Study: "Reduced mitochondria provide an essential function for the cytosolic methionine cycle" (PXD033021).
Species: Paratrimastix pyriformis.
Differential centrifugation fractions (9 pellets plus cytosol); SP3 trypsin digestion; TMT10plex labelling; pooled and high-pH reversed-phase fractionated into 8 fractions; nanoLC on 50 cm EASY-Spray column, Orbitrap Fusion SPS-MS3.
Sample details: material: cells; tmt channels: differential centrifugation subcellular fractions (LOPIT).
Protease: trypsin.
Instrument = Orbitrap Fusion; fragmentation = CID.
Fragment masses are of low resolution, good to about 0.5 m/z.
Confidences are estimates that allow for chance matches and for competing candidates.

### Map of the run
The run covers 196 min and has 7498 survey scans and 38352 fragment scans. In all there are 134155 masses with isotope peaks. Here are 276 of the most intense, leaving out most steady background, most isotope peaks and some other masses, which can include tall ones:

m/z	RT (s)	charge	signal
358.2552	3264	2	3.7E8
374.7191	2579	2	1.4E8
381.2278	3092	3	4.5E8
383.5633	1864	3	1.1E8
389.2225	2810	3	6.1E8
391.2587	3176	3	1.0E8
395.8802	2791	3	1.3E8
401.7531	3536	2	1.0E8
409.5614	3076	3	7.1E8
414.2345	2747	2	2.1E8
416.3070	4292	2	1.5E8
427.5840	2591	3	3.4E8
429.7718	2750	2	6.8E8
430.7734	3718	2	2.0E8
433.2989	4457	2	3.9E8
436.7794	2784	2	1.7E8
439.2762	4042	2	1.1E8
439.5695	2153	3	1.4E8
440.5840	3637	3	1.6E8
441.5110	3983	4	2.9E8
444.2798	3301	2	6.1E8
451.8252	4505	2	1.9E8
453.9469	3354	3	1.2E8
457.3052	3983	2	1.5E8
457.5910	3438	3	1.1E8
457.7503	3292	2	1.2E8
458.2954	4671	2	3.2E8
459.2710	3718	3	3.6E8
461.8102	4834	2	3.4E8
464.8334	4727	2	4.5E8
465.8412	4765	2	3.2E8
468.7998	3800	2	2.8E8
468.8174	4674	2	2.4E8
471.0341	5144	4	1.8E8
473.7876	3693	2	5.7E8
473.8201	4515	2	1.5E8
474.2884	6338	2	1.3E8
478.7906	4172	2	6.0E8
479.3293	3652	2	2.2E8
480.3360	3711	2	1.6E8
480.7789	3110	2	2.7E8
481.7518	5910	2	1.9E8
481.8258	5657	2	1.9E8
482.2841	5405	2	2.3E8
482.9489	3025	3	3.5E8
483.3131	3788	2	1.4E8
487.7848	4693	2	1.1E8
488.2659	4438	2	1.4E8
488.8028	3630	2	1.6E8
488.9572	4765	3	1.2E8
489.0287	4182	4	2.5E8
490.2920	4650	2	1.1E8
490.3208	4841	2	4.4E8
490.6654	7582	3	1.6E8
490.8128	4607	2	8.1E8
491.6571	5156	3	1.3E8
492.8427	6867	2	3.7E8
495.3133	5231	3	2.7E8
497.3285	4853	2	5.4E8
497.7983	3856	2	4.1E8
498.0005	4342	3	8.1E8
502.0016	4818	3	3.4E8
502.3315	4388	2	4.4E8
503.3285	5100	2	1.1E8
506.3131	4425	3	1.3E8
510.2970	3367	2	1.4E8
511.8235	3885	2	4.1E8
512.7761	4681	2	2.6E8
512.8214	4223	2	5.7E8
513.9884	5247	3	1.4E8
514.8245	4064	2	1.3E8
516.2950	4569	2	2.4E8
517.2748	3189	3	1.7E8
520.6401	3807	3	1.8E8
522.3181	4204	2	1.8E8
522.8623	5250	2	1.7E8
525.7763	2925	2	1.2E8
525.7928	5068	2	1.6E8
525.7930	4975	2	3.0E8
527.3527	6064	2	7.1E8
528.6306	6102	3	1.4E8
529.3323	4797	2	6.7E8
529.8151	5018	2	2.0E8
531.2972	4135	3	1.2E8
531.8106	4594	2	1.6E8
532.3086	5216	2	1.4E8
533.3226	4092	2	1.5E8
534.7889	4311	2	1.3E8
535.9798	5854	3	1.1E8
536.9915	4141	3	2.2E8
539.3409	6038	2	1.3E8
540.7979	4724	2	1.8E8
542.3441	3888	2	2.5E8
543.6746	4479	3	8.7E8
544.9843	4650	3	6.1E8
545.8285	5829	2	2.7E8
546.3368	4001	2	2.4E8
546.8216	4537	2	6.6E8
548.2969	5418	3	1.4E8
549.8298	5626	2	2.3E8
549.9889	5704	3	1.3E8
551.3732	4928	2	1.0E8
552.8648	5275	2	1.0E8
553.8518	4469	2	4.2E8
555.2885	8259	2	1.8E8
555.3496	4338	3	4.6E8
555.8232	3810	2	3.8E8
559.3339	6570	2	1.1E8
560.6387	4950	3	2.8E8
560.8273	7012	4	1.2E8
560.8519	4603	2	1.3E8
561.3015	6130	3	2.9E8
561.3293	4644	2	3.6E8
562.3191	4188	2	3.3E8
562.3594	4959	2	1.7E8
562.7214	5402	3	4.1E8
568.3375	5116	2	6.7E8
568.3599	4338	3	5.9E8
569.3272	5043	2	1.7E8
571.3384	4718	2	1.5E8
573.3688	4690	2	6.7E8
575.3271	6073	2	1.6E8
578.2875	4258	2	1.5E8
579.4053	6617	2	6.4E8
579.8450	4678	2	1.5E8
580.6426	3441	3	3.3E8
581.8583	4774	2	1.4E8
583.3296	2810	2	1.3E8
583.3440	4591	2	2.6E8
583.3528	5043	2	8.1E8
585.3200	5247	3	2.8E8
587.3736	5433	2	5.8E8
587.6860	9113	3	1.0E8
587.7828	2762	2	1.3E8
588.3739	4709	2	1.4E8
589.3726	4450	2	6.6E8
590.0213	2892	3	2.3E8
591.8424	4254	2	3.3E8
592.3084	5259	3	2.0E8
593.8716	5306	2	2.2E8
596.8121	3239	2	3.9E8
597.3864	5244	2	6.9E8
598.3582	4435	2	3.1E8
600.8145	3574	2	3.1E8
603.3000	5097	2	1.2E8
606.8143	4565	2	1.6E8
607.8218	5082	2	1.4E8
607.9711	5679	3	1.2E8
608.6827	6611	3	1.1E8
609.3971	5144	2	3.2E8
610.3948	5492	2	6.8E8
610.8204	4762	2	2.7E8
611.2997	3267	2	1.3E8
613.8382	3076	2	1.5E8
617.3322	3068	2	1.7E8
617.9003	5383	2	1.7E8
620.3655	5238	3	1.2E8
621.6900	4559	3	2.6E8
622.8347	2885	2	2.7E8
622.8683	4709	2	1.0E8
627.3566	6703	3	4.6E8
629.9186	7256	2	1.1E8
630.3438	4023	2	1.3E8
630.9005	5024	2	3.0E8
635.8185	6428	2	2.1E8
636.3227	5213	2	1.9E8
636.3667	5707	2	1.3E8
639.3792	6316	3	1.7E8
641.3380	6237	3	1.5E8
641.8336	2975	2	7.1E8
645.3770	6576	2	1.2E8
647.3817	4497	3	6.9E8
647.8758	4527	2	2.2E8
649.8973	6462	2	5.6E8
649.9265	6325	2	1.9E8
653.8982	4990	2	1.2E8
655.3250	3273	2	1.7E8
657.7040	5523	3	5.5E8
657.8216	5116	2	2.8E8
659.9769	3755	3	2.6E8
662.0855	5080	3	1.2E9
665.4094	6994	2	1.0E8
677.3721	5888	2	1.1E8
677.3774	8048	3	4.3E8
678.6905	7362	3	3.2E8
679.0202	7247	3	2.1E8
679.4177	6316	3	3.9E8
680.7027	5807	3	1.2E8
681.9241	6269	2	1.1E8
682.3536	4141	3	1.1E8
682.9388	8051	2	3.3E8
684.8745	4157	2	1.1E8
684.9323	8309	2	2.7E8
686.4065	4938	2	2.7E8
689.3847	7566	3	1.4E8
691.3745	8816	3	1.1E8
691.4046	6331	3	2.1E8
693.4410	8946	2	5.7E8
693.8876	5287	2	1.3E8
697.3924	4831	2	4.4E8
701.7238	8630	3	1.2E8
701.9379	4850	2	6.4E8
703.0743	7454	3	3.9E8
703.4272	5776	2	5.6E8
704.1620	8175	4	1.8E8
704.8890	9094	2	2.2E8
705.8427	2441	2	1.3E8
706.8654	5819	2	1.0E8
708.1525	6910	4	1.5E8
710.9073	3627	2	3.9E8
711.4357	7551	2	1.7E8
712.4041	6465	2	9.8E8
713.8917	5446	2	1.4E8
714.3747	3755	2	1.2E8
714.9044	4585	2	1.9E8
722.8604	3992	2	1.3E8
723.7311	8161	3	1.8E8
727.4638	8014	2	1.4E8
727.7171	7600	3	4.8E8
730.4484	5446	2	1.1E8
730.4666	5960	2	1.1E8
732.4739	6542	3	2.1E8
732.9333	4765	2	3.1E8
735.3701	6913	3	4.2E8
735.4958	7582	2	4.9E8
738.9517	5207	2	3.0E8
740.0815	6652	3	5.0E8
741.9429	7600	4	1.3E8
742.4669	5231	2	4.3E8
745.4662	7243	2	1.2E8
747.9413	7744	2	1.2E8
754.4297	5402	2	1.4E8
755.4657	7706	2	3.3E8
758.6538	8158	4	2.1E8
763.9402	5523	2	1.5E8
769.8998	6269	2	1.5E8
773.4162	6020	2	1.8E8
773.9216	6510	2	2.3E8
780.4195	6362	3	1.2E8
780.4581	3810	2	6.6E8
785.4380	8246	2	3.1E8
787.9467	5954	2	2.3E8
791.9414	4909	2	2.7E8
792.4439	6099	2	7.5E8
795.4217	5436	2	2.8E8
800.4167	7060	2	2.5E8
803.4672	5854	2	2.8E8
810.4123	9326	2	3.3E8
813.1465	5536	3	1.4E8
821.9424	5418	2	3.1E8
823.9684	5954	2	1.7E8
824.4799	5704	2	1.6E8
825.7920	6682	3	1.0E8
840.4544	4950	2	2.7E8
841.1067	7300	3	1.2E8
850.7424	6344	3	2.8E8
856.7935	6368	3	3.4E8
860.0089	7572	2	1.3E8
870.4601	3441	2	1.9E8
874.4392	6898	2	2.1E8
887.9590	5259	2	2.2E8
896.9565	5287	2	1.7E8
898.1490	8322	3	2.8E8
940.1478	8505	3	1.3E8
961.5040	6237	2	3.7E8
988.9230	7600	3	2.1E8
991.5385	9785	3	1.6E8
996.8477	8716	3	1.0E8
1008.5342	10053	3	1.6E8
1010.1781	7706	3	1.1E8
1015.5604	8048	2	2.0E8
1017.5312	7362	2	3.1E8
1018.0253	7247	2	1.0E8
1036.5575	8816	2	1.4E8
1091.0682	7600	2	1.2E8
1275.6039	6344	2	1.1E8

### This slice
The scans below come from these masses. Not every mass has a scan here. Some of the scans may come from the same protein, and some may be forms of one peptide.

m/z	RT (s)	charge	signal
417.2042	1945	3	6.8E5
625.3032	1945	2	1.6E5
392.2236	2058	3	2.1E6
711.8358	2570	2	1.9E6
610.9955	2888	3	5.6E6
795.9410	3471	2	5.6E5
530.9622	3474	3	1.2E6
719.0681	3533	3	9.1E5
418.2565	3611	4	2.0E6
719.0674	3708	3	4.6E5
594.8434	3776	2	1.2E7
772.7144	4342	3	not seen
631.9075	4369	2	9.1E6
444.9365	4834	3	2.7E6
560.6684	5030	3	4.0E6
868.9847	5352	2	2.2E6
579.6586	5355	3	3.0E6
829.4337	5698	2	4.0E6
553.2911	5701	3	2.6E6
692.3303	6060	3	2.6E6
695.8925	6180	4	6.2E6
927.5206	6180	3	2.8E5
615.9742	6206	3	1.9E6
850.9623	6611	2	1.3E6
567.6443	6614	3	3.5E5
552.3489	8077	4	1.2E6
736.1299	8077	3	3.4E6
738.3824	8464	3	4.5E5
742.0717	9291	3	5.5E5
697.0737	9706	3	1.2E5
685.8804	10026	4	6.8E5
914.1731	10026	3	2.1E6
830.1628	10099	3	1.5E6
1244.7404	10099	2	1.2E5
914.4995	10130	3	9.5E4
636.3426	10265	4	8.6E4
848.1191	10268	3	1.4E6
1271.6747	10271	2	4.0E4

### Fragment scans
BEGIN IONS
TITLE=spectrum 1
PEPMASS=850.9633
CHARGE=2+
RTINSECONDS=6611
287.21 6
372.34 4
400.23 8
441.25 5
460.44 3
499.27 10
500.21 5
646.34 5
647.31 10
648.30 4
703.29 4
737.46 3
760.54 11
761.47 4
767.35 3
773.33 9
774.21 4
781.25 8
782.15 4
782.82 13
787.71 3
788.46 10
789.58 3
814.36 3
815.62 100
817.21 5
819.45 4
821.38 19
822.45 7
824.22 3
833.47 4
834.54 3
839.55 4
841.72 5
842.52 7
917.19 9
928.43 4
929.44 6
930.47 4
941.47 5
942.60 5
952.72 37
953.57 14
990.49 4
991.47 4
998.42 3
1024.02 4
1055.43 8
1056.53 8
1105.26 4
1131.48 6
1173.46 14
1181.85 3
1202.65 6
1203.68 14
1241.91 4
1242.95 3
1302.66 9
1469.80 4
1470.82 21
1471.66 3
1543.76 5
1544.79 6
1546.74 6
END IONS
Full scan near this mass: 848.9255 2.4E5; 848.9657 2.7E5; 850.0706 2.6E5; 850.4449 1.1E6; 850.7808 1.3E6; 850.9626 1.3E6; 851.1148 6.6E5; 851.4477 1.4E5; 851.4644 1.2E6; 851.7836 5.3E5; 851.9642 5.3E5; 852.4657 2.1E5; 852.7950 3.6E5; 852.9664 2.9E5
Peptide call: [+229.1629]-GLVFGGPAPSELDGR, 99%
Protein: VID27 cytoplasmic protein (PAPYR_9434, A0ABQ8UDZ0)
Fragment ions:
b1 287.21
a2 372.34
b2 400.23
b3 499.27
b4 646.34
b5 703.29
b6 760.54
b6 13C 761.47
y7 773.33
y7 13C 774.21
b7-H2O 839.55
b8 928.43
y9 941.47
y10 998.42
y11 1055.43
y12 1202.65
b13 1469.80

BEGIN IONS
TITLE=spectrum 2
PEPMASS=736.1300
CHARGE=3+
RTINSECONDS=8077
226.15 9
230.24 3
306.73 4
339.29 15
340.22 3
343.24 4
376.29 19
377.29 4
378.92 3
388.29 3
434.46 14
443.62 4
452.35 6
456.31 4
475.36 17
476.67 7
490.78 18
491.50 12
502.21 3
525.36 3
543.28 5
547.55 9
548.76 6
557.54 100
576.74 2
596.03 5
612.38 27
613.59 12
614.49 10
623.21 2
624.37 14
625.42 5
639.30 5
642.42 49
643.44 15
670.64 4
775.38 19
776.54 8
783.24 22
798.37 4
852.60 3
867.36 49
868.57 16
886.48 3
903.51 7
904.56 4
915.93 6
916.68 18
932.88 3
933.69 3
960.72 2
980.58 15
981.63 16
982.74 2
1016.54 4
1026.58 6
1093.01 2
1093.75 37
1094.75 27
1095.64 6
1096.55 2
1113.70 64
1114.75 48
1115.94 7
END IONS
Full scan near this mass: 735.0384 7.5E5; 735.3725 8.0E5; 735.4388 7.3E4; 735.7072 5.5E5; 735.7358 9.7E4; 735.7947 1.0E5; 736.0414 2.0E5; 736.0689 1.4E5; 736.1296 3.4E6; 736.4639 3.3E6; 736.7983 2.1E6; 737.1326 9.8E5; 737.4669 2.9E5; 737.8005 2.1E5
Peptide call: [+229.1629]-IISVPQIIPLQYHVK[+229.1629], 99%
Protein: DNA-directed RNA polymerase I subunit RPA49 (PAPYR_5341, A0ABQ8UHY2)
Fragment ions:
y3++ 306.73
b1 343.24
y1 376.29
y1 13C 377.29
y4++ 388.29
b6++ 434.46
y5++ 452.35
b2 456.31
y2 475.36
b7++ 490.78
b3-H2O 525.36
b3 543.28
b8++ 547.55
y7++ 557.54
b9++ 596.03
y3 612.38
b4-H2O 624.37
b4-H2O 13C 625.42
b4 642.42
b4 13C 643.44
y9++ 670.64
y4 775.38
y4 13C 776.54
y11++ 783.24
y5-NH3 886.48
y5 903.51
y5 13C 904.56
b7 980.58
y6 1016.54
b8 1093.75
b8 13C 1094.75
y7 1113.70
y7 13C 1114.75

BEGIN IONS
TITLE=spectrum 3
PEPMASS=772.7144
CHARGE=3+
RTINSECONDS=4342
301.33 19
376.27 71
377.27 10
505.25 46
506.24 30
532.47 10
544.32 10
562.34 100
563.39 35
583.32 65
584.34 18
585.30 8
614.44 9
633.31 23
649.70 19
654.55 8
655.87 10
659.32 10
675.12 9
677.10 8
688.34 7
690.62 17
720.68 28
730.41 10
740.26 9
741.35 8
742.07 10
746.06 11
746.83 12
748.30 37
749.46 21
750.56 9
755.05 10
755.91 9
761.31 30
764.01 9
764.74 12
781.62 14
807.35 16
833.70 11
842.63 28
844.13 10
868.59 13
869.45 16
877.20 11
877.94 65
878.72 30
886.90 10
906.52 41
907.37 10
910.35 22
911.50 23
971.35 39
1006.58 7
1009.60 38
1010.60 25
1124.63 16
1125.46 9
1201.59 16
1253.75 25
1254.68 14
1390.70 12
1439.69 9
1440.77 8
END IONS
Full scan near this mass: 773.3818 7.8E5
Peptide call: [+229.1629]-AGPQPTEVDEGEEDAGEK[+229.1629], 99%
Protein: tRNA threonylcarbamoyladenosine dehydratase 2 (PAPYR_2834, A0ABQ8UP67)
Fragment ions:
b1 301.33
y1 376.27
y1 13C 377.27
y2 505.25
y8++ 532.47
y3-H2O 544.32
y3 562.34
y3 13C 563.39
b4 583.32
b4 13C 584.34
y4 633.31
y10++ 654.55
b11++ 655.87
b12++ 720.68
y5-H2O 730.41
y5 748.30
y5 13C 749.46
b6 781.62
b14++ 842.63
b15++ 877.94
b16++ 906.52
b7 910.35
b17++ 971.35
y7 1006.58
b8 1009.60
b8 13C 1010.60
b9 1124.63
b9 13C 1125.46
b10 1253.75
b10 13C 1254.68
b12 1439.69
b12 13C 1440.77

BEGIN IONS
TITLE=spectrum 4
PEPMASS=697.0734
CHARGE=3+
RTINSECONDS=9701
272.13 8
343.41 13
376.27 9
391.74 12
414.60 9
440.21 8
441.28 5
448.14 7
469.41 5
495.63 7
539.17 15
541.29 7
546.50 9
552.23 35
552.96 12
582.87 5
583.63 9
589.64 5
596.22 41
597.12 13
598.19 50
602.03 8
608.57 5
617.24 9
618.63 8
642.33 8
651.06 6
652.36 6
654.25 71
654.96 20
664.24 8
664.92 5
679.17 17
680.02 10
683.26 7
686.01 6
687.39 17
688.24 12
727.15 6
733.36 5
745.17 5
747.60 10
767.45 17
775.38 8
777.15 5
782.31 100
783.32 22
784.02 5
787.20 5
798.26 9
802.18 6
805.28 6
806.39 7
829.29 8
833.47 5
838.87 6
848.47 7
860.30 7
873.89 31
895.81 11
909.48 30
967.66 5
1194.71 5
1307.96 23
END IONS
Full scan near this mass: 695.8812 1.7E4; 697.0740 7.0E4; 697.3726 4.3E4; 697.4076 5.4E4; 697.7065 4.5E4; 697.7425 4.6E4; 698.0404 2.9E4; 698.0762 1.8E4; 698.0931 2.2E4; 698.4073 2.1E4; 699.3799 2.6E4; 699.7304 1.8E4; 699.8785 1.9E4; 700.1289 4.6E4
Peptide call: [+229.1629]-GLPVPLDC[+57.0215]LLPSALAAPR, 90%
Protein: tryptophan--tRNA ligase (PAPYR_5765, A0ABQ8UH60)
Fragment ions:
y2 272.13
y3 343.41
y4 414.60
a3 469.41
b9++ 598.19
y12++ 642.33
b10++ 654.25
y14++ 747.60
b13++ 782.31
b14++ 838.87
b15++ 873.89
y9 895.81
b16++ 909.48
b9 1194.71
b10 1307.96

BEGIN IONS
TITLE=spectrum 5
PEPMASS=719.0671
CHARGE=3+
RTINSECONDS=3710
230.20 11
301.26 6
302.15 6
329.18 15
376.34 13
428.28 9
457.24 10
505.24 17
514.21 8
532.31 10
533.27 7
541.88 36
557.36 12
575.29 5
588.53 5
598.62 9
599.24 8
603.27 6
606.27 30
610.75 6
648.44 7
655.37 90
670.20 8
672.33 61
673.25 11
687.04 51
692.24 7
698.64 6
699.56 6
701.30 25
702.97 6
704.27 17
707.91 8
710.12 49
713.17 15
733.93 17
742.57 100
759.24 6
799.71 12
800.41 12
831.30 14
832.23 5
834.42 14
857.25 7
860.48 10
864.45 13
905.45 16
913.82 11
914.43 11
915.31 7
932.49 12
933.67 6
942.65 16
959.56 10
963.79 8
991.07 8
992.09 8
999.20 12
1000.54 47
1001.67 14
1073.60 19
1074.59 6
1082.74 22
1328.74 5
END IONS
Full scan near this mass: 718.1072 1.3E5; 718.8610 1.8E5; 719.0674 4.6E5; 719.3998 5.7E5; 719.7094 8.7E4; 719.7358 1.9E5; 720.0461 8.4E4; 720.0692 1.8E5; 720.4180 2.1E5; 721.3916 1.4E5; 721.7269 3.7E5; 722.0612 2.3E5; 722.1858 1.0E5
Peptide call: [+229.1629]-VVEN[+0.9840]STVNPQNNK[+229.1629]PR, 99%
Protein: Peptidyl-prolyl cis-trans isomerase (PAPYR_9188, A0ABQ8UCK2)
Fragment ions:
a1 301.26
b1 329.18
b2 428.28
y7++ 541.88
b3 557.36
y8++ 599.24
y9++ 648.44
b4-NH3 655.37
b4 672.33
b4 13C 673.25
parent-H2O+++ 713.17
y11++ 742.57
b5 759.24
y12++ 800.41
b6 860.48
y13++ 864.45
y14++ 914.43
b13++ 942.65
b7 959.56
b14++ 991.07
b8 1073.60
b8 13C 1074.59
y7 1082.74

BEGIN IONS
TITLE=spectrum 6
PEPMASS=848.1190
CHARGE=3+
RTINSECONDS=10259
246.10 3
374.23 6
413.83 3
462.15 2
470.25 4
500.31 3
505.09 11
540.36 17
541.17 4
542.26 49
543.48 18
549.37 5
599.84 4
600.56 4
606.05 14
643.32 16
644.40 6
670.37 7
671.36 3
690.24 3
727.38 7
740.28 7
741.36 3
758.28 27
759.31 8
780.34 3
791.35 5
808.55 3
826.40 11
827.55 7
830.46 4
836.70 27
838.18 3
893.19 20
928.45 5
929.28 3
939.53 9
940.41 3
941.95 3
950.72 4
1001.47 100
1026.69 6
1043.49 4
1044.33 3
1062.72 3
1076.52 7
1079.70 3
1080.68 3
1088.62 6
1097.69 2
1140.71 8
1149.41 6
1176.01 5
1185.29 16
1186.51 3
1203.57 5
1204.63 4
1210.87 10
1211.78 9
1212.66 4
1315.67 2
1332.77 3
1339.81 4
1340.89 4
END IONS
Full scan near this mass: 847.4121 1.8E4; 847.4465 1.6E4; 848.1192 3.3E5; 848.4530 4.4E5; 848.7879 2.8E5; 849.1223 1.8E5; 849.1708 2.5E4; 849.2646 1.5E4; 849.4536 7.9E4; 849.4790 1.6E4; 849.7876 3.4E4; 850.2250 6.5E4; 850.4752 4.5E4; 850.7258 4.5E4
Peptide call: [+229.1629]-VAVDLVLSAIEC[+57.0215]DGIDTPAQAR, 99%
Protein: tryptophan--tRNA ligase (PAPYR_5765, A0ABQ8UH60)
Fragment ions:
y2 246.10
y3 374.23
y5 542.26
b10++ 606.05
y6 643.32
y6 13C 644.40
b11++ 670.37
b5 727.38
y7-H2O 740.28
y7-H2O 13C 741.36
y7 758.28
y7 13C 759.31
b6 826.40
b6 13C 827.55
b14++ 836.70
b15++ 893.19
y9 928.45
y9 13C 929.28
b7 939.53
b7 13C 940.41
b17++ 1001.47
b8 1026.69
y10 1043.49
y10 13C 1044.33
b9-H2O 1079.70
b9-H2O 13C 1080.68
b9 1097.69
y11 1203.57
y11 13C 1204.63
b10 1210.87
b10 13C 1211.78
b11 1339.81
b11 13C 1340.89

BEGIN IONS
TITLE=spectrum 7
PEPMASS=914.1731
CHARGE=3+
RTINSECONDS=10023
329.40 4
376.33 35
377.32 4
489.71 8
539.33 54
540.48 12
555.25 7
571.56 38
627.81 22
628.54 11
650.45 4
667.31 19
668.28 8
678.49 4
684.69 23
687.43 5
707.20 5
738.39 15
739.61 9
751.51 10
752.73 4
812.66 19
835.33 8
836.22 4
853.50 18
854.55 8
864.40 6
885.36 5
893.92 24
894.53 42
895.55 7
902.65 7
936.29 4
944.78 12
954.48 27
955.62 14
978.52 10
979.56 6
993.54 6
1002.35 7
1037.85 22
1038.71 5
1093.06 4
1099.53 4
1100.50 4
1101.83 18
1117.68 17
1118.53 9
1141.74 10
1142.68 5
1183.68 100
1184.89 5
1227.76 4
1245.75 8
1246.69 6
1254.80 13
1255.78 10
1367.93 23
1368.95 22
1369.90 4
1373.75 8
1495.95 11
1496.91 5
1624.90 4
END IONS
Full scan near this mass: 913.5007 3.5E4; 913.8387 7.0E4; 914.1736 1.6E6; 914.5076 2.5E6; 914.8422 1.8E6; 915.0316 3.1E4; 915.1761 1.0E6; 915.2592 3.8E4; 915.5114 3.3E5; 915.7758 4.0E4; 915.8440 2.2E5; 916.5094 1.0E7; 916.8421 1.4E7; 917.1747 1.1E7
Peptide call: [+229.1629]-VPEPVLNYLIQQYTDAQYK[+229.1629], 99%
Protein: DNA-directed RNA polymerase I subunit RPA49 (PAPYR_5341, A0ABQ8UHY2)
Fragment ions:
b1 329.40
y1 376.33
y1 13C 377.32
y2 539.33
y2 13C 540.48
b3 555.25
b8++ 571.56
b9++ 627.81
y3-NH3 650.45
y3 667.31
y3 13C 668.28
y9-H2O++ 678.49
b10++ 684.69
y9++ 687.43
y4 738.39
b5 751.51
b12++ 812.66
y5 853.50
y5 13C 854.55
b6 864.40
b13++ 893.92
b14++ 944.78
y6 954.48
y6 13C 955.62
b7 978.52
b7 13C 979.56
b15++ 1002.35
b16++ 1037.85
y7-H2O 1099.53
b17++ 1101.83
y7 1117.68
y7 13C 1118.53
b8 1141.74
b8 13C 1142.68
y8-H2O 1227.76
y8 1245.75
y8 13C 1246.69
b9 1254.80
b9 13C 1255.78
b10 1367.93
b10 13C 1368.95
y9 1373.75
b11 1495.95
b11 13C 1496.91

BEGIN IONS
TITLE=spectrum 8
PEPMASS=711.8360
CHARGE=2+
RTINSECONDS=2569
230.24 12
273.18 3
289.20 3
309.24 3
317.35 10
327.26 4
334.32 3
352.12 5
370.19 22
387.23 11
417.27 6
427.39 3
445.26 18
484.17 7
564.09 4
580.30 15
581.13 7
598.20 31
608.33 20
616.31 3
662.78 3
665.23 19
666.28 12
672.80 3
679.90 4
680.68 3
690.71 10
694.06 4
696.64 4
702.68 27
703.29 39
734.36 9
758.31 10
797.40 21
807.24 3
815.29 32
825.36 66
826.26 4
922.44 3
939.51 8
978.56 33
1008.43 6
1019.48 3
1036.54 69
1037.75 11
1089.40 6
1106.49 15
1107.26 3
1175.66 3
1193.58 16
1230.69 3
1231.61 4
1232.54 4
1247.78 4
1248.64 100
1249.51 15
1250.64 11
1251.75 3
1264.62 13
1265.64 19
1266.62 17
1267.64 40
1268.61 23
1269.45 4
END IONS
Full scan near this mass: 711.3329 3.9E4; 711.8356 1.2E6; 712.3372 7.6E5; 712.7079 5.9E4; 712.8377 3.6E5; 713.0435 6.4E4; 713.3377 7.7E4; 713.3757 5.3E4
Peptide call: [+229.1629]-SQYGC[+57.0215]PNPDR, 99%
Protein: F-box domain-containing protein (PAPYR_4263, A0ABQ8UM63)
Fragment ions:
y2-NH3 273.18
a1 289.20
b1 317.35
y3-NH3 370.19
y3 387.23
a2 417.27
b2-H2O 427.39
b2 445.26
y4-NH3 484.17
a3 or y5-H2O 580.30
y5 598.20
b3 608.33
b4 665.23
parent-H2O++ 702.68
y6 758.31
y7-H2O or a5 797.40
b5-H2O 807.24
y7 815.29
b5 825.36
b5 13C 826.26
b6 922.44
y8 978.56
a7 1008.43
b7-NH3 1019.48
b7 1036.54
y9-NH3 1089.40
y9 1106.49
b9-H2O 1230.69
b9-NH3 1231.61
b9-NH3 13C 1232.54
b9 1248.64
b9 13C 1249.51

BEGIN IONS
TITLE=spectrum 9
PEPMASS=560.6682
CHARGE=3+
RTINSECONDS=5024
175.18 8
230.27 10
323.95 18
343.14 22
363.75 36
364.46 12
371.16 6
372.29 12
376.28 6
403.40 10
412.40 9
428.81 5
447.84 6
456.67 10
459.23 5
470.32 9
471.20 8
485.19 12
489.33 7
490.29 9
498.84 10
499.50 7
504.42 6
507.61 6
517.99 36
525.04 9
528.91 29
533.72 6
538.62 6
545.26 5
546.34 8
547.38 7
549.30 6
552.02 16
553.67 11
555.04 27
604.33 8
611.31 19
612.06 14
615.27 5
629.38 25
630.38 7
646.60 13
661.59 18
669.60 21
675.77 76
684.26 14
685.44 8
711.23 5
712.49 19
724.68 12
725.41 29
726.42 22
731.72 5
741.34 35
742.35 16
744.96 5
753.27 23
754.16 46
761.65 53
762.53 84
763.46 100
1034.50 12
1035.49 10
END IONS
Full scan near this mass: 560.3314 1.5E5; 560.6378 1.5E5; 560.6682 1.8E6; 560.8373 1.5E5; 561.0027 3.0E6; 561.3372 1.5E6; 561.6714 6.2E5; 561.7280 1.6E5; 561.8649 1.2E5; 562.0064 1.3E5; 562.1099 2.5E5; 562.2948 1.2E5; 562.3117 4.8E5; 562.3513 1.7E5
Peptide call: [+229.1629]-LFRPPVGPQQVGR, 99%
Protein: non-specific serine/threonine protein kinase (PAPYR_9450, A0ABQ8U8A2)
Fragment ions:
y1 175.18
y4++ 230.27
b3++ 323.95
b1 343.14
y7++ 371.16
b4++ 372.29
y4 459.23
b6++ 470.32
b2 490.29
b7++ 498.84
y10++ 517.99
b9++ 611.31
b3-NH3 629.38
b3-NH3 13C 630.38
y12++ 669.60
b10++ 675.77
y6 684.26
b4-H2O or b11++ 725.41
y7 741.34
y7 13C 742.35
b12++ 753.27
y10 1034.50
y10 13C 1035.49

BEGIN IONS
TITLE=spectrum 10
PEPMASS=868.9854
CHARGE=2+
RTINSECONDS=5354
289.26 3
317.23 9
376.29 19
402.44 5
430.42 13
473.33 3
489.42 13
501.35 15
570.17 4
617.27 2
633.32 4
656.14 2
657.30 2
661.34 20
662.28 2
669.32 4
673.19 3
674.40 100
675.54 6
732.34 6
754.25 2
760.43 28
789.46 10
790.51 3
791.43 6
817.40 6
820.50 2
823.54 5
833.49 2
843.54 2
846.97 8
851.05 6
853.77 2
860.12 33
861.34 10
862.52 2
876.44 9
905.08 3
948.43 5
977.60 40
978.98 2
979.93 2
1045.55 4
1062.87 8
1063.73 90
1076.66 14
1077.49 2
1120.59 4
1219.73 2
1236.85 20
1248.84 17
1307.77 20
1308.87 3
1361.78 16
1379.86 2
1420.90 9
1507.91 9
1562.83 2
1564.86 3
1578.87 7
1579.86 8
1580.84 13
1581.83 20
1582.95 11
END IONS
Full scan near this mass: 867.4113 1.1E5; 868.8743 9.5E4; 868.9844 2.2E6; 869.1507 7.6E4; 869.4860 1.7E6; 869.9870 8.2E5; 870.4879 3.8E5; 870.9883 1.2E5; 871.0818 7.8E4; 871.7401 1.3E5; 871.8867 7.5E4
Peptide call: [+229.1629]-SLAC[+57.0215]VTSDGQLK[+229.1629], 99%
Protein: F-box domain-containing protein (PAPYR_4263, A0ABQ8UM63)
Fragment ions:
a1 289.26
b1 317.23
y1 376.29
a2 402.44
b2 430.42
a3 473.33
y2 489.42
b3 501.35
y3 617.27
a4 633.32
b4 661.34
b4 13C 662.28
y4 674.40
y4 13C 675.54
a5 732.34
b5 760.43
y5 789.46
y5 13C 790.51
a6 833.49
b6-H2O 843.54
parent-H2O++ 860.12
y6 876.44
b7 948.43
y7 977.60
b8-H2O 1045.55
b8 1063.73
y8 1076.66
y8 13C 1077.49
b9 1120.59
y9-NH3 1219.73
y9 1236.85
b10 1248.84
y10 1307.77
y10 13C 1308.87
b11 1361.78
y11 1420.90

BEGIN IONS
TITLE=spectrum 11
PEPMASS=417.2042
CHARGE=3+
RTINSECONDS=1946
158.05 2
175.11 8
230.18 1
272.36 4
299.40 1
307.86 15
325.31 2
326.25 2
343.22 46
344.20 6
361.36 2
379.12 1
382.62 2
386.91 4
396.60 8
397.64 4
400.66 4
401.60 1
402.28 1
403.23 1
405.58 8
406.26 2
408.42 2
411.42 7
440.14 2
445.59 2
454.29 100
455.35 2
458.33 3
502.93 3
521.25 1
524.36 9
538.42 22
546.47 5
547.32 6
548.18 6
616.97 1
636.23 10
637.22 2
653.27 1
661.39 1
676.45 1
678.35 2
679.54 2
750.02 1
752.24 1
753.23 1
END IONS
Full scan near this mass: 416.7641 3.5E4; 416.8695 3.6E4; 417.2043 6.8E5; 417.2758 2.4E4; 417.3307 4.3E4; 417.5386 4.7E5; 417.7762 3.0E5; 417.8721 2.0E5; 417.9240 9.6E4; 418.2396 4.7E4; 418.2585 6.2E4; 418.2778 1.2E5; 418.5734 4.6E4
Peptide call: [+229.1629]-MC[+57.0215]DRDPAR, 99%
Protein: non-specific serine/threonine protein kinase (PAPYR_9450, A0ABQ8U8A2)
Fragment ions:
y1 175.11
y5++ 307.86
y3 343.22
b1 361.36
b4++ 396.60
b5++ 454.29
y4 458.33
b6++ 502.93
b7++ 538.42
b3 636.23
b3 13C 637.22

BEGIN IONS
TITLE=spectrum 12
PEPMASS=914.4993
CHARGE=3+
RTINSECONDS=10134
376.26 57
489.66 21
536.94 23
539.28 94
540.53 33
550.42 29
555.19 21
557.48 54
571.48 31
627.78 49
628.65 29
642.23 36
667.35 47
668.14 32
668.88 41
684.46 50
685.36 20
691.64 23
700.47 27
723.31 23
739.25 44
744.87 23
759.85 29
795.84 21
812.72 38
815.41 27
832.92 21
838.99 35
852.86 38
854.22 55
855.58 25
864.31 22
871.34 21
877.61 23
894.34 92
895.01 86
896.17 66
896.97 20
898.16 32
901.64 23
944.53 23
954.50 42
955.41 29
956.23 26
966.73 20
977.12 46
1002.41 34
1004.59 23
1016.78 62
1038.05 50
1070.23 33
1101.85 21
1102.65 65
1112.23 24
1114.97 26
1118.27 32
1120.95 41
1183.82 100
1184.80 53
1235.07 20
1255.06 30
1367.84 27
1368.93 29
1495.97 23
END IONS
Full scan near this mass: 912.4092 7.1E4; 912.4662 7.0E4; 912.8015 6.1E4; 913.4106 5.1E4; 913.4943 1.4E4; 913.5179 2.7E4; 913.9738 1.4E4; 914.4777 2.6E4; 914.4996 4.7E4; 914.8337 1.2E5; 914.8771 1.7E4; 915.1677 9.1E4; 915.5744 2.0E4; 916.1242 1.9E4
Relative to scan 7, the neutral mass is about 0.98 Da heavier. The peaks in common include scan 7's b12++, b13++, b14++, b15++, b16++, b17++, y1 and y2.
Peptide call: [+229.1629]-VPEPVLNYLIQQYTDAQ[+0.9840]YK[+229.1629], 80%; [+229.1629]-VPEPVLNYLIQQ[+0.9840]YTDAQYK[+229.1629], 5%; something else, 15%
Protein: DNA-directed RNA polymerase I subunit RPA49 (PAPYR_5341, A0ABQ8UHY2)
Fragment ions, assuming the first:
y1 376.26
y2 539.28
b3 555.19
b9++ 627.78
b10++ 684.46
a5 723.31
y4 739.25
y10++ 744.87
b12++ 812.72
y5 854.22
b6 864.31
b13++ 894.34
b14++ 944.53
b15++ 1002.41
b16++ 1038.05
b17++ 1101.85
y7 1118.27
b18++ 1183.82
b10 1367.84
b10 13C 1368.93
b11 1495.97

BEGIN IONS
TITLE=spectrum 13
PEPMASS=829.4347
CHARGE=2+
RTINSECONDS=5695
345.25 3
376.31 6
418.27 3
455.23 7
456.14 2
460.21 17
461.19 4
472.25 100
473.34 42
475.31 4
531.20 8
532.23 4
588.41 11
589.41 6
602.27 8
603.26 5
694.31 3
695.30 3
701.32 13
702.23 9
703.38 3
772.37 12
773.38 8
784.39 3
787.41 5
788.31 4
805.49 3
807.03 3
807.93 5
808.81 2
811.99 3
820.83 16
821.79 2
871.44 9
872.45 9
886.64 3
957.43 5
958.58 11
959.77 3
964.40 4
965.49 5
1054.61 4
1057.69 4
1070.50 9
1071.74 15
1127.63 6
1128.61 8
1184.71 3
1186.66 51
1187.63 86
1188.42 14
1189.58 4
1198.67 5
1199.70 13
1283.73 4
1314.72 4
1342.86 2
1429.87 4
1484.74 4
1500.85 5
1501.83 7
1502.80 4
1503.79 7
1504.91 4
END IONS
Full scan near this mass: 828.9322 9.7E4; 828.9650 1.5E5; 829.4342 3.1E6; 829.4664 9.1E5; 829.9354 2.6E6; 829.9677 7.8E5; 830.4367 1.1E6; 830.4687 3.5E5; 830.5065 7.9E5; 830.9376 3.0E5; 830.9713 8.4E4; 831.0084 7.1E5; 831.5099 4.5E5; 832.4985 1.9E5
Peptide call: [+229.1629]-DDAAVAVSLDPAER, 99%
Protein: tryptophan--tRNA ligase (PAPYR_5765, A0ABQ8UH60)
Fragment ions:
b1 345.25
y4-NH3 455.23
y4-NH3 13C 456.14
b2 460.21
b2 13C 461.19
y4 472.25
y4 13C 473.34
b3 531.20
b3 13C 532.23
b4 602.27
b5 701.32
b6 772.37
y7 787.41
b7 871.44
y9 957.43
b8 958.58
b8 13C 959.77
b9 1071.74
y11 1127.63
b10 1186.66
y12 1198.67
b11 1283.73

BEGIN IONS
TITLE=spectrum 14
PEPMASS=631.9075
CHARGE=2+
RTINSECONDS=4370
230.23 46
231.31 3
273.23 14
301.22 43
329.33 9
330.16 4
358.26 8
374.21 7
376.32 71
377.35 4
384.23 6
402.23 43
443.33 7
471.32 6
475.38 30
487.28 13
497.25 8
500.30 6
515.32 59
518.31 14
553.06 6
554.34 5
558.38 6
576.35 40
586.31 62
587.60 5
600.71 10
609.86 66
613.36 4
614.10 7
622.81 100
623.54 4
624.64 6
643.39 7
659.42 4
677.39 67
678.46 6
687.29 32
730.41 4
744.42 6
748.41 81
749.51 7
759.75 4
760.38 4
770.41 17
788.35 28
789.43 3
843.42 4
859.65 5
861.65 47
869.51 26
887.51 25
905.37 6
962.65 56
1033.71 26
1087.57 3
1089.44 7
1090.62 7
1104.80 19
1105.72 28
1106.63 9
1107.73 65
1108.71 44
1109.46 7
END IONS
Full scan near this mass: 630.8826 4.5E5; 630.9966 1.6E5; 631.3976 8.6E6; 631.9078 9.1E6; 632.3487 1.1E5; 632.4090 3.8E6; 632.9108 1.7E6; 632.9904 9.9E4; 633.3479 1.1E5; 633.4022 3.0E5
Peptide call: [+229.1629]-ATLATTVK[+229.1629], 99%
Protein: DNA-directed RNA polymerase I subunit RPA49 (PAPYR_5341, A0ABQ8UHY2)
Fragment ions:
a1 273.23
b1 301.22
y1-H2O 358.26
a2 374.21
y1 376.32
y1 13C 377.35
b2-H2O 384.23
b2 402.23
y2 475.38
a3 487.28
b3-H2O 497.25
b3 515.32
y3 576.35
b4 586.31
parent-H2O++ 622.81
y4 677.39
y4 13C 678.46
b5 687.29
y5-H2O 730.41
y5 748.41
y5 13C 749.51
b6-H2O 770.41
b6 788.35
b6 13C 789.43
y6 861.65
b7-H2O 869.51
b7 887.51
y7 962.65

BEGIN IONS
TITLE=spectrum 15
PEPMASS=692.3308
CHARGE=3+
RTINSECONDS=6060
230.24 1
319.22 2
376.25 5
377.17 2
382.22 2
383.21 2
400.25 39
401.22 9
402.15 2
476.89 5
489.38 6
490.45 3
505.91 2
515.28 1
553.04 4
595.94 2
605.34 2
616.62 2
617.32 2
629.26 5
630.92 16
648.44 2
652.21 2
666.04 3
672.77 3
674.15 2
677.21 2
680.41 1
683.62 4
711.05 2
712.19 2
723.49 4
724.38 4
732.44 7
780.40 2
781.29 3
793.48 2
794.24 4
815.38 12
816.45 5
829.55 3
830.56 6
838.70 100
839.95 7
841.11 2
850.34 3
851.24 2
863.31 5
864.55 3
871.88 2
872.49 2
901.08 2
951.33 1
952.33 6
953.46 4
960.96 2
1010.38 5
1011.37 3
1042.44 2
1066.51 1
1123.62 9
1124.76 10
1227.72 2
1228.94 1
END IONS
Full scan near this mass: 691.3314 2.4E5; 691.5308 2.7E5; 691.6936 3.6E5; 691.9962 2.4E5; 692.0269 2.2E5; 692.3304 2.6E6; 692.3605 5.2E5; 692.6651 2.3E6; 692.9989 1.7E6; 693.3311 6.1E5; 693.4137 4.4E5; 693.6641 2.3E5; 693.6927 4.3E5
Peptide call: [+229.1629]-VC[+57.0215]NEMFLHWNDPQR, 99%
Protein: VID27 cytoplasmic protein (PAPYR_9434, A0ABQ8UDZ0)
Fragment ions:
y3 400.25
y3 13C 401.22
y7++ 476.89
b2 489.38
y5 629.26
b8++ 630.92
b4 732.44
y6 815.38
y6 13C 816.45
b11++ 838.70
b5 863.31
y7 952.33
y7 13C 953.46
b6 1010.38
b6 13C 1011.37
b7 1123.62

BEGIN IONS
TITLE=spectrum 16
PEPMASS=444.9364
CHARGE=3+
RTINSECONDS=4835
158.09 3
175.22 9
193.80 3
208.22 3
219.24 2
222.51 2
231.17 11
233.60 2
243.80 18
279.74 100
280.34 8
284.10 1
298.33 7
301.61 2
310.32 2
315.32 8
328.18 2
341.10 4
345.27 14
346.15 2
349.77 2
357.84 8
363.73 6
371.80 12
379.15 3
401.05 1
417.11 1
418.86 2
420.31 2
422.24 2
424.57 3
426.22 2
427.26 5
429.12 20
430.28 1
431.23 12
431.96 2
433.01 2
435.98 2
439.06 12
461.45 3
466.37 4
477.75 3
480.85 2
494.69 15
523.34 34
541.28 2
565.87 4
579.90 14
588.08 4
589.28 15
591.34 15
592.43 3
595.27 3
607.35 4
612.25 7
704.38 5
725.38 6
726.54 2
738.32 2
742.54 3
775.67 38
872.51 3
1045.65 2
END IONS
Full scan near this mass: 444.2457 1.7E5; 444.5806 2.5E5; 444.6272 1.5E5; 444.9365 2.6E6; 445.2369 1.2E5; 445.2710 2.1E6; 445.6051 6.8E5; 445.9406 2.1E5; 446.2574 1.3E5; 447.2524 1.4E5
Peptide call: [+229.1629]-RGDALFVGLR, 99%
Protein: F-box domain-containing protein (PAPYR_4263, A0ABQ8UM63)
Fragment ions:
y1-NH3 158.09
y1 175.22
b1++ 193.80
b3++ 279.74
b4++ 315.32
y3-NH3 328.18
y3 345.27
b5++ 371.80
y4-NH3 427.26
parent-H2O+++ 439.06
b7++ 494.69
b8++ 523.34
b3-NH3 541.28
b9++ 579.90
y5 591.34
y5 13C 592.43
y6 704.38
b5 742.54
y7 775.67
b8 1045.65

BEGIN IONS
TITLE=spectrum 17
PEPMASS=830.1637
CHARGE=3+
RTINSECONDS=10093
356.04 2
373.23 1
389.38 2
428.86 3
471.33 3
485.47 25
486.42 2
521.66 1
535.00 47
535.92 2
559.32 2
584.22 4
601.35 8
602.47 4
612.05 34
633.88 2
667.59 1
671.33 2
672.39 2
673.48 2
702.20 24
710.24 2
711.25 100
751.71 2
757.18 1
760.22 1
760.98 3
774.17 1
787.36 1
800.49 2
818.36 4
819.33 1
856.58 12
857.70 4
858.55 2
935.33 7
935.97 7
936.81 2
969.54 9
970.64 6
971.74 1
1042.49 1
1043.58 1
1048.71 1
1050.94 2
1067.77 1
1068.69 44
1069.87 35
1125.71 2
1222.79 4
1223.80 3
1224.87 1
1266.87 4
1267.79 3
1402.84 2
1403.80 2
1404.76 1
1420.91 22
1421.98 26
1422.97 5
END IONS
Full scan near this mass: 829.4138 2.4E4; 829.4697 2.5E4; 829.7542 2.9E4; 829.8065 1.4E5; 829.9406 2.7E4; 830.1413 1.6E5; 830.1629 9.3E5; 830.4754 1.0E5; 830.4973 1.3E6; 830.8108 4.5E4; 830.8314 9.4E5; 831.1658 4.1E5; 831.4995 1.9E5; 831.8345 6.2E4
Peptide call: [+229.1629]-LQLSGQLVPTPPLDIQGLLTR, 99%
Protein: tryptophan--tRNA ligase (PAPYR_5765, A0ABQ8UH60)
Fragment ions:
b6++ 428.86
b2 471.33
b7++ or y4-NH3 485.47
b8++ 535.00
y11++ 612.05
y13-H2O++ 702.20
y13++ 711.25
b6 856.58
b6 13C 857.70
b7 969.54
b7 13C 970.64
b8 1068.69
b8 13C 1069.87
y10 1125.71
y11 1222.79
y11 13C 1223.80
b10 1266.87
b10 13C 1267.79
y13-H2O 1402.84
y13 1420.91

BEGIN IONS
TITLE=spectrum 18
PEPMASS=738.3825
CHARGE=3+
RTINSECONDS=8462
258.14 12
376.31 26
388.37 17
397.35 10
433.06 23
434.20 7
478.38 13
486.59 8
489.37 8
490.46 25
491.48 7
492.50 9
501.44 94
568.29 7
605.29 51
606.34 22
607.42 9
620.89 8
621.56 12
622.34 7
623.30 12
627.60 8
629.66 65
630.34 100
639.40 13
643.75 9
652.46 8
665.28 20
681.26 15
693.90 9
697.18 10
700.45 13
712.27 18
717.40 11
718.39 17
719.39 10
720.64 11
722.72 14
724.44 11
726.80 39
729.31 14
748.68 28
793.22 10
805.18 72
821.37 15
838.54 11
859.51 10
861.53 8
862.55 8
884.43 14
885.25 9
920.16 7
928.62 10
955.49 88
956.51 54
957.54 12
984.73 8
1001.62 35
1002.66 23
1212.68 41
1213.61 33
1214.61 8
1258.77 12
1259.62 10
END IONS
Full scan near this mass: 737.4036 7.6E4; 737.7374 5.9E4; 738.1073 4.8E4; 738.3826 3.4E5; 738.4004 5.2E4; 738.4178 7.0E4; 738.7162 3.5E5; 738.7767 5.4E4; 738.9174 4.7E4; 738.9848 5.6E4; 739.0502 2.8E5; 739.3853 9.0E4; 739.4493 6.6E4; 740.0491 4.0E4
Peptide call: [+229.1629]-FFVTC[+57.0215]APC[+57.0215]PWLDNK[+229.1629], 99%
Protein: Peptidyl-prolyl cis-trans isomerase (PAPYR_9188, A0ABQ8UCK2)
Fragment ions:
y1 376.31
y2 490.46
y2 13C 491.48
y6++ 501.44
y3 605.29
y3 13C 606.34
b3 623.30
y8++ 629.66
y9++ 665.28
y4-H2O 700.45
y4 718.39
y4 13C 719.39
b4 724.44
b10++ 748.68
b11++ 805.18
b5 884.43
b5 13C 885.25
b6 955.49
b6 13C 956.51
y6 1001.62
y6 13C 1002.66
b8 1212.68
b8 13C 1213.61
y8 1258.77
y8 13C 1259.62

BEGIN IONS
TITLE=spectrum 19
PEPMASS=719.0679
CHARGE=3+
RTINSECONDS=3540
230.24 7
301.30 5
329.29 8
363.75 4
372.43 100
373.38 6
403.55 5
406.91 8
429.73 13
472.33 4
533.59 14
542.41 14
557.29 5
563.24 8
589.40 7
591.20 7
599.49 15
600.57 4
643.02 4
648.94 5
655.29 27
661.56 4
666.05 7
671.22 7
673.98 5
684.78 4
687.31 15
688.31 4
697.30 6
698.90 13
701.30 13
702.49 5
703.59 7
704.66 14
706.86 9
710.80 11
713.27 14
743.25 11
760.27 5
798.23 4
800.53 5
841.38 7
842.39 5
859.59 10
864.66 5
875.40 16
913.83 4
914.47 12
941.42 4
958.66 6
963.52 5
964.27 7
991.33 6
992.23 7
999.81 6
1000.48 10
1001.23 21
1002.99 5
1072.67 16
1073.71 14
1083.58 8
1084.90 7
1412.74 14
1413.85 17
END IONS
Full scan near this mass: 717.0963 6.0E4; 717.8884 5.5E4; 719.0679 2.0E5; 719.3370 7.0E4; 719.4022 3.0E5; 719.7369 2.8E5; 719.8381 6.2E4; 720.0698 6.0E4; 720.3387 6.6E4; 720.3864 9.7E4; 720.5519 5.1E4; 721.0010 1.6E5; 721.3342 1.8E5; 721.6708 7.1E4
Same precursor as scan 5, but 3 min earlier. A modification may sit on another residue here, which would move the fragments between the two sites. Shared peaks include that scan's b1, b3, b14++, y8++, y13++ and y14++.
Peptide call: [+229.1629]-VVENSTVNPQN[+0.9840]NK[+229.1629]PR, 85%; [+229.1629]-VVENSTVNPQ[+0.9840]NNK[+229.1629]PR, 10%
Positional isomers that this scan does not fully resolve.
Protein: Peptidyl-prolyl cis-trans isomerase (PAPYR_9188, A0ABQ8UCK2)
Fragment ions, assuming the first:
a1 301.30
b1 329.29
y4++ 372.43
y5++ 429.73
y7++ 542.41
b3 557.29
y8++ 599.49
y9++ 648.94
b11++ 706.86
parent-H2O+++ 713.27
y11++ or y4 743.25
b6 859.59
y13++ 864.66
y14++ 914.47
b7 958.66
b14++ 991.33
b8 1072.67
y7 1083.58
b11 1412.74

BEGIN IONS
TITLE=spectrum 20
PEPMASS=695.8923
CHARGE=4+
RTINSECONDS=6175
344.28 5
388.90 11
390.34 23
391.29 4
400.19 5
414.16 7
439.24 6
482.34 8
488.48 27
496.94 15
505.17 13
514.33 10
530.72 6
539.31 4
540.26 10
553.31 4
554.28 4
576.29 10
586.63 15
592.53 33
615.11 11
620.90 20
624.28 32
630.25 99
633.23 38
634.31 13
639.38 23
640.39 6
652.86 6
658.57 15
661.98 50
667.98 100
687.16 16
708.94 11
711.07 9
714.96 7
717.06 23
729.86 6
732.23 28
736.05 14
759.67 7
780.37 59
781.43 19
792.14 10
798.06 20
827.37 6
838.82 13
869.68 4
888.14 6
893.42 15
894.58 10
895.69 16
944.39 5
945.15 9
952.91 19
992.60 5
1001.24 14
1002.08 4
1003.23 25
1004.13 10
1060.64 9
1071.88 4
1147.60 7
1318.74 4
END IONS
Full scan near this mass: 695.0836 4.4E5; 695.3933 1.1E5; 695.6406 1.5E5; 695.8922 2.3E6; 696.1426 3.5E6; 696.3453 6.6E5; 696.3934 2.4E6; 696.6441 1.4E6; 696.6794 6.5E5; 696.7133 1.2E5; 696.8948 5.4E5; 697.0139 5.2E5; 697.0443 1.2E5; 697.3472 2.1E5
Peptide call: [+229.1629]-NPVVHTDIK[+229.1629]PTNILFGADGASR, 99%
Protein: non-specific serine/threonine protein kinase (PAPYR_9450, A0ABQ8U8A2)
Fragment ions:
b1 344.28
b5++ 388.90
y4 390.34
y4 13C 391.29
b6++ 439.24
b7++ 496.94
y5 505.17
b3 540.26
y6 576.29
b12+++ 592.53
b13+++ 630.25
y7 633.23
y7 13C 634.31
b4 639.38
b4 13C 640.39
b14+++ 667.98
b15+++ 717.06
b9++ 732.23
b16+++ 736.05
y8 780.37
y8 13C 781.43
b18+++ 798.06
y14++ 838.82
b12++ 888.14
y9 893.42
y9 13C 894.58
y16++ 952.91
b14++ 1001.24
y17++ 1003.23
y13 1318.74

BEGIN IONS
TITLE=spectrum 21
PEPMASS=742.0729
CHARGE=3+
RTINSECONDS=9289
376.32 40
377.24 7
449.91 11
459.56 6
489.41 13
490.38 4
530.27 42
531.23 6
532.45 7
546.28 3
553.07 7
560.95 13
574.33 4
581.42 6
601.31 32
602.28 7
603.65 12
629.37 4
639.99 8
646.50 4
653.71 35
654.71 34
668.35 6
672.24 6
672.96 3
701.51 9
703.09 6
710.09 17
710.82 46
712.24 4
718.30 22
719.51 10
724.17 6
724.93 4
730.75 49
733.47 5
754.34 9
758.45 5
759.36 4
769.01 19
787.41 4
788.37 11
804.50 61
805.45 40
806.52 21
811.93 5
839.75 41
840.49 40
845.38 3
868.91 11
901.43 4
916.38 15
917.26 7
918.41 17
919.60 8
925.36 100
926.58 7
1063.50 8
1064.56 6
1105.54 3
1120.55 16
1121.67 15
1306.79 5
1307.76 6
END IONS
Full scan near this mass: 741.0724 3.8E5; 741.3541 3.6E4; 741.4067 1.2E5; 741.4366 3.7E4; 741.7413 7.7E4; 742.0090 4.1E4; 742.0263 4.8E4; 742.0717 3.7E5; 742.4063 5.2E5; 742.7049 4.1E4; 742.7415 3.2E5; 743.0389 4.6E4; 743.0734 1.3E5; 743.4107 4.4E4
Peptide call: [+229.1629]-TGAGLESAFGWLSDNLK[+229.1629], 99%
Protein: ADP-ribosylation factor (PAPYR_10633, A0ABQ8U7B7)
Fragment ions:
y1 376.32
y1 13C 377.24
b8-H2O++ 449.91
y2 489.41
y2 13C 490.38
b9++ 532.45
b10++ 560.95
y8++ 581.42
b5 629.37
b11++ 653.71
b12-H2O++ or y4-NH3 701.51
b12++ 710.82
y4 718.30
b13++ 754.34
b6 758.45
y5-H2O 787.41
y5-NH3 788.37
b7 845.38
b15++ 868.91
y6-NH3 901.43
b8 916.38
b8 13C 917.26
y6 918.41
y6 13C 919.60
b16++ 925.36
b9 1063.50
b9 13C 1064.56
b10 1120.55
b11 1306.79

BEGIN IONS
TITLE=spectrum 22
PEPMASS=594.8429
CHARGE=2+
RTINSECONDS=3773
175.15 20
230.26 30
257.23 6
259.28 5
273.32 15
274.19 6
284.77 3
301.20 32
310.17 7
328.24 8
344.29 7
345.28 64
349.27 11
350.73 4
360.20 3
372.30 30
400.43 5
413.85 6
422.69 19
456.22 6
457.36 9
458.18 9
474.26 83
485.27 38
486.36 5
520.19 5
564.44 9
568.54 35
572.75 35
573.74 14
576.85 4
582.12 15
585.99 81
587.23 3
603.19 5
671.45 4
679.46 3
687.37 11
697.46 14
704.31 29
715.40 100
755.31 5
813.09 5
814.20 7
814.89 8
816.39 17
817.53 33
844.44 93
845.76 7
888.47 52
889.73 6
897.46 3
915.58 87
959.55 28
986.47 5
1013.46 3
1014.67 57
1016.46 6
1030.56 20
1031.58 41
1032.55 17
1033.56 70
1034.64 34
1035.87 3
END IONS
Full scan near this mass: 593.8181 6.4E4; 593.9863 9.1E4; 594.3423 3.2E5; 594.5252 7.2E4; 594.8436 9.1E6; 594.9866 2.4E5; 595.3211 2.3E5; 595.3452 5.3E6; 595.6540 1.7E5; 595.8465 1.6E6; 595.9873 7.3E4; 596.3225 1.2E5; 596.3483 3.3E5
Peptide call: [+229.1629]-AALTEEAVR, 99%
Protein: tryptophan--tRNA ligase (PAPYR_5765, A0ABQ8UH60)
Fragment ions:
y1 175.15
y2-NH3 257.23
a1 273.32
y2 274.19
b1 301.20
y3-NH3 328.24
a2 344.29
y3 345.28
b2 372.30
y4-H2O 456.22
a3 457.36
y4 474.26
b3 485.27
b3 13C 486.36
parent-H2O++ 585.99
y6-NH3 687.37
b5-H2O 697.46
y6 704.31
b5 715.40
y7 817.53
b6 844.44
y8 888.47
b7-H2O 897.46
b7 915.58
b8 1014.67

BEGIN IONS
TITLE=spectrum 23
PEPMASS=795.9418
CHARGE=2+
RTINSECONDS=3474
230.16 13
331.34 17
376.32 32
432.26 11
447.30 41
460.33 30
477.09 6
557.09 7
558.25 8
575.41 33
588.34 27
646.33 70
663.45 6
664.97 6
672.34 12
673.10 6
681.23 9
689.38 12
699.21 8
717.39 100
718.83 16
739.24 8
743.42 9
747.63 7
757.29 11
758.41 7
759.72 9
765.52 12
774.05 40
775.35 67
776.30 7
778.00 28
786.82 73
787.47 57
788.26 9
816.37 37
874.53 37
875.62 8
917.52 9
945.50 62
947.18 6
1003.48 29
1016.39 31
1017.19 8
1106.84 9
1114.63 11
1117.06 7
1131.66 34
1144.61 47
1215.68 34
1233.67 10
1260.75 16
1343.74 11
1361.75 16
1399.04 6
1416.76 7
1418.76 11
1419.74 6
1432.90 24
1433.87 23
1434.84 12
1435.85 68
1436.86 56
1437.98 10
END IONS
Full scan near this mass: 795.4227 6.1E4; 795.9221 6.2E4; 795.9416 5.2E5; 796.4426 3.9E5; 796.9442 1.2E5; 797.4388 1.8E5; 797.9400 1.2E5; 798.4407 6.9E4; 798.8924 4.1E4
Peptide call: [+229.1629]-TEQEVEAQAK[+229.1629], 99%
Protein: DNA-directed RNA polymerase I subunit RPA49 (PAPYR_5341, A0ABQ8UHY2)
Fragment ions:
b1 331.34
y1 376.32
a2 432.26
y2 447.30
b2 460.33
y3 575.41
b3 588.34
y4 646.33
a4 689.38
b4 717.39
y5 775.35
y5 13C 776.30
parent-H2O++ 786.82
b5 816.37
y6 874.53
y6 13C 875.62
a6 917.52
b6 945.50
y7 1003.48
b7 1016.39
y8-NH3 1114.63
y8 1131.66
b8 1144.61
b9 1215.68
y9 1260.75

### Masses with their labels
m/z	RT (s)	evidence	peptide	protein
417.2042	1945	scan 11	[+229.1629]-MC[+57.0215]DRDPAR	non-specific serine/threonine protein kinase (A0ABQ8U8A2)
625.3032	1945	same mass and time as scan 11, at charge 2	[+229.1629]-MC[+57.0215]DRDPAR	non-specific serine/threonine protein kinase (A0ABQ8U8A2)
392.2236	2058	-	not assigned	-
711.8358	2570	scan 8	[+229.1629]-SQYGC[+57.0215]PNPDR	F-box domain-containing protein (A0ABQ8UM63)
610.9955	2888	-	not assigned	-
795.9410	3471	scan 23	[+229.1629]-TEQEVEAQAK[+229.1629]	DNA-directed RNA polymerase I subunit RPA49 (A0ABQ8UHY2)
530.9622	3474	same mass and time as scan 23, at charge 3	[+229.1629]-TEQEVEAQAK[+229.1629]	DNA-directed RNA polymerase I subunit RPA49 (A0ABQ8UHY2)
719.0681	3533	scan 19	[+229.1629]-VVENSTVNPQN[+0.9840]NK[+229.1629]PR (site uncertain)	Peptidyl-prolyl cis-trans isomerase (A0ABQ8UCK2)
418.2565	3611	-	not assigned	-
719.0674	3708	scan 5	[+229.1629]-VVEN[+0.9840]STVNPQNNK[+229.1629]PR	Peptidyl-prolyl cis-trans isomerase (A0ABQ8UCK2)
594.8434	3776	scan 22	[+229.1629]-AALTEEAVR	tryptophan--tRNA ligase (A0ABQ8UH60)
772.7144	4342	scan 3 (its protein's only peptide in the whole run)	[+229.1629]-AGPQPTEVDEGEEDAGEK[+229.1629]	tRNA threonylcarbamoyladenosine dehydratase 2 (A0ABQ8UP67) (rests on one peptide)
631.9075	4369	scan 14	[+229.1629]-ATLATTVK[+229.1629]	DNA-directed RNA polymerase I subunit RPA49 (A0ABQ8UHY2)
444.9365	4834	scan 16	[+229.1629]-RGDALFVGLR	F-box domain-containing protein (A0ABQ8UM63)
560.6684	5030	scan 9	[+229.1629]-LFRPPVGPQQVGR	non-specific serine/threonine protein kinase (A0ABQ8U8A2)
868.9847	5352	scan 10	[+229.1629]-SLAC[+57.0215]VTSDGQLK[+229.1629]	F-box domain-containing protein (A0ABQ8UM63)
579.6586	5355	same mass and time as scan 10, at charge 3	[+229.1629]-SLAC[+57.0215]VTSDGQLK[+229.1629]	F-box domain-containing protein (A0ABQ8UM63)
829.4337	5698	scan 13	[+229.1629]-DDAAVAVSLDPAER	tryptophan--tRNA ligase (A0ABQ8UH60)
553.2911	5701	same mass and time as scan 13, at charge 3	[+229.1629]-DDAAVAVSLDPAER	tryptophan--tRNA ligase (A0ABQ8UH60)
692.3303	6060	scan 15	[+229.1629]-VC[+57.0215]NEMFLHWNDPQR	VID27 cytoplasmic protein (A0ABQ8UDZ0)
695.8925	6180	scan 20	[+229.1629]-NPVVHTDIK[+229.1629]PTNILFGADGASR	non-specific serine/threonine protein kinase (A0ABQ8U8A2)
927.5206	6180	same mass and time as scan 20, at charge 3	[+229.1629]-NPVVHTDIK[+229.1629]PTNILFGADGASR	non-specific serine/threonine protein kinase (A0ABQ8U8A2)
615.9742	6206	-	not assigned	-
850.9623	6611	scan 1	[+229.1629]-GLVFGGPAPSELDGR	VID27 cytoplasmic protein (A0ABQ8UDZ0)
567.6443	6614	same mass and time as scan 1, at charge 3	[+229.1629]-GLVFGGPAPSELDGR	VID27 cytoplasmic protein (A0ABQ8UDZ0)
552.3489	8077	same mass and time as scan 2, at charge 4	[+229.1629]-IISVPQIIPLQYHVK[+229.1629]	DNA-directed RNA polymerase I subunit RPA49 (A0ABQ8UHY2)
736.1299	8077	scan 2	[+229.1629]-IISVPQIIPLQYHVK[+229.1629]	DNA-directed RNA polymerase I subunit RPA49 (A0ABQ8UHY2)
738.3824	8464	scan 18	[+229.1629]-FFVTC[+57.0215]APC[+57.0215]PWLDNK[+229.1629]	Peptidyl-prolyl cis-trans isomerase (A0ABQ8UCK2)
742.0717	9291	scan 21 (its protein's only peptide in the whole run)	[+229.1629]-TGAGLESAFGWLSDNLK[+229.1629]	ADP-ribosylation factor (A0ABQ8U7B7) (rests on one peptide)
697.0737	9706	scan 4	[+229.1629]-GLPVPLDC[+57.0215]LLPSALAAPR	tryptophan--tRNA ligase (A0ABQ8UH60)
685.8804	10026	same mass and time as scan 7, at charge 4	[+229.1629]-VPEPVLNYLIQQYTDAQYK[+229.1629]	DNA-directed RNA polymerase I subunit RPA49 (A0ABQ8UHY2)
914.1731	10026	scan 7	[+229.1629]-VPEPVLNYLIQQYTDAQYK[+229.1629]	DNA-directed RNA polymerase I subunit RPA49 (A0ABQ8UHY2)
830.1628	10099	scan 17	[+229.1629]-LQLSGQLVPTPPLDIQGLLTR	tryptophan--tRNA ligase (A0ABQ8UH60)
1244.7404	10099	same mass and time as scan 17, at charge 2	[+229.1629]-LQLSGQLVPTPPLDIQGLLTR	tryptophan--tRNA ligase (A0ABQ8UH60)
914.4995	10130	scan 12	[+229.1629]-VPEPVLNYLIQQYTDAQ[+0.9840]YK[+229.1629] (uncertain)	DNA-directed RNA polymerase I subunit RPA49 (A0ABQ8UHY2)
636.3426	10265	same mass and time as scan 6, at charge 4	[+229.1629]-VAVDLVLSAIEC[+57.0215]DGIDTPAQAR	tryptophan--tRNA ligase (A0ABQ8UH60)
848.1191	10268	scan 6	[+229.1629]-VAVDLVLSAIEC[+57.0215]DGIDTPAQAR	tryptophan--tRNA ligase (A0ABQ8UH60)
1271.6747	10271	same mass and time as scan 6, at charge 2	[+229.1629]-VAVDLVLSAIEC[+57.0215]DGIDTPAQAR	tryptophan--tRNA ligase (A0ABQ8UH60)

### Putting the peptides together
- Scans 1 and 15: 2 peptides of VID27 cytoplasmic protein (PAPYR_9434, A0ABQ8UDZ0). These scans cover residues 11-25 and 533-546 of its 1078 residues.
- Scans 2, 7, 12, 14 and 23: 4 peptides of DNA-directed RNA polymerase I subunit RPA49 (PAPYR_5341, A0ABQ8UHY2). These scans cover residues 97-121 and 344-370 of its 484 residues.
- Scans 4, 6, 13, 17 and 22: 5 peptides of tryptophan--tRNA ligase (PAPYR_5765, A0ABQ8UH60). These scans cover residues 365-385, 399-407, 434-455, 640-653 and 1103-1120 of its 2800 residues.
- Scans 5, 18 and 19: 2 peptides of Peptidyl-prolyl cis-trans isomerase (PAPYR_9188, A0ABQ8UCK2). These scans cover residues 194-207 and 223-237 of its 248 residues.
- Scans 8, 10 and 16: 3 peptides of F-box domain-containing protein (PAPYR_4263, A0ABQ8UM63). These scans cover residues 119-128, 470-479 and 514-525 of its 631 residues.
- Scans 9, 11 and 20: 3 peptides of non-specific serine/threonine protein kinase (PAPYR_9450, A0ABQ8U8A2). These scans cover residues 688-700, 789-810 and 898-905 of its 923 residues.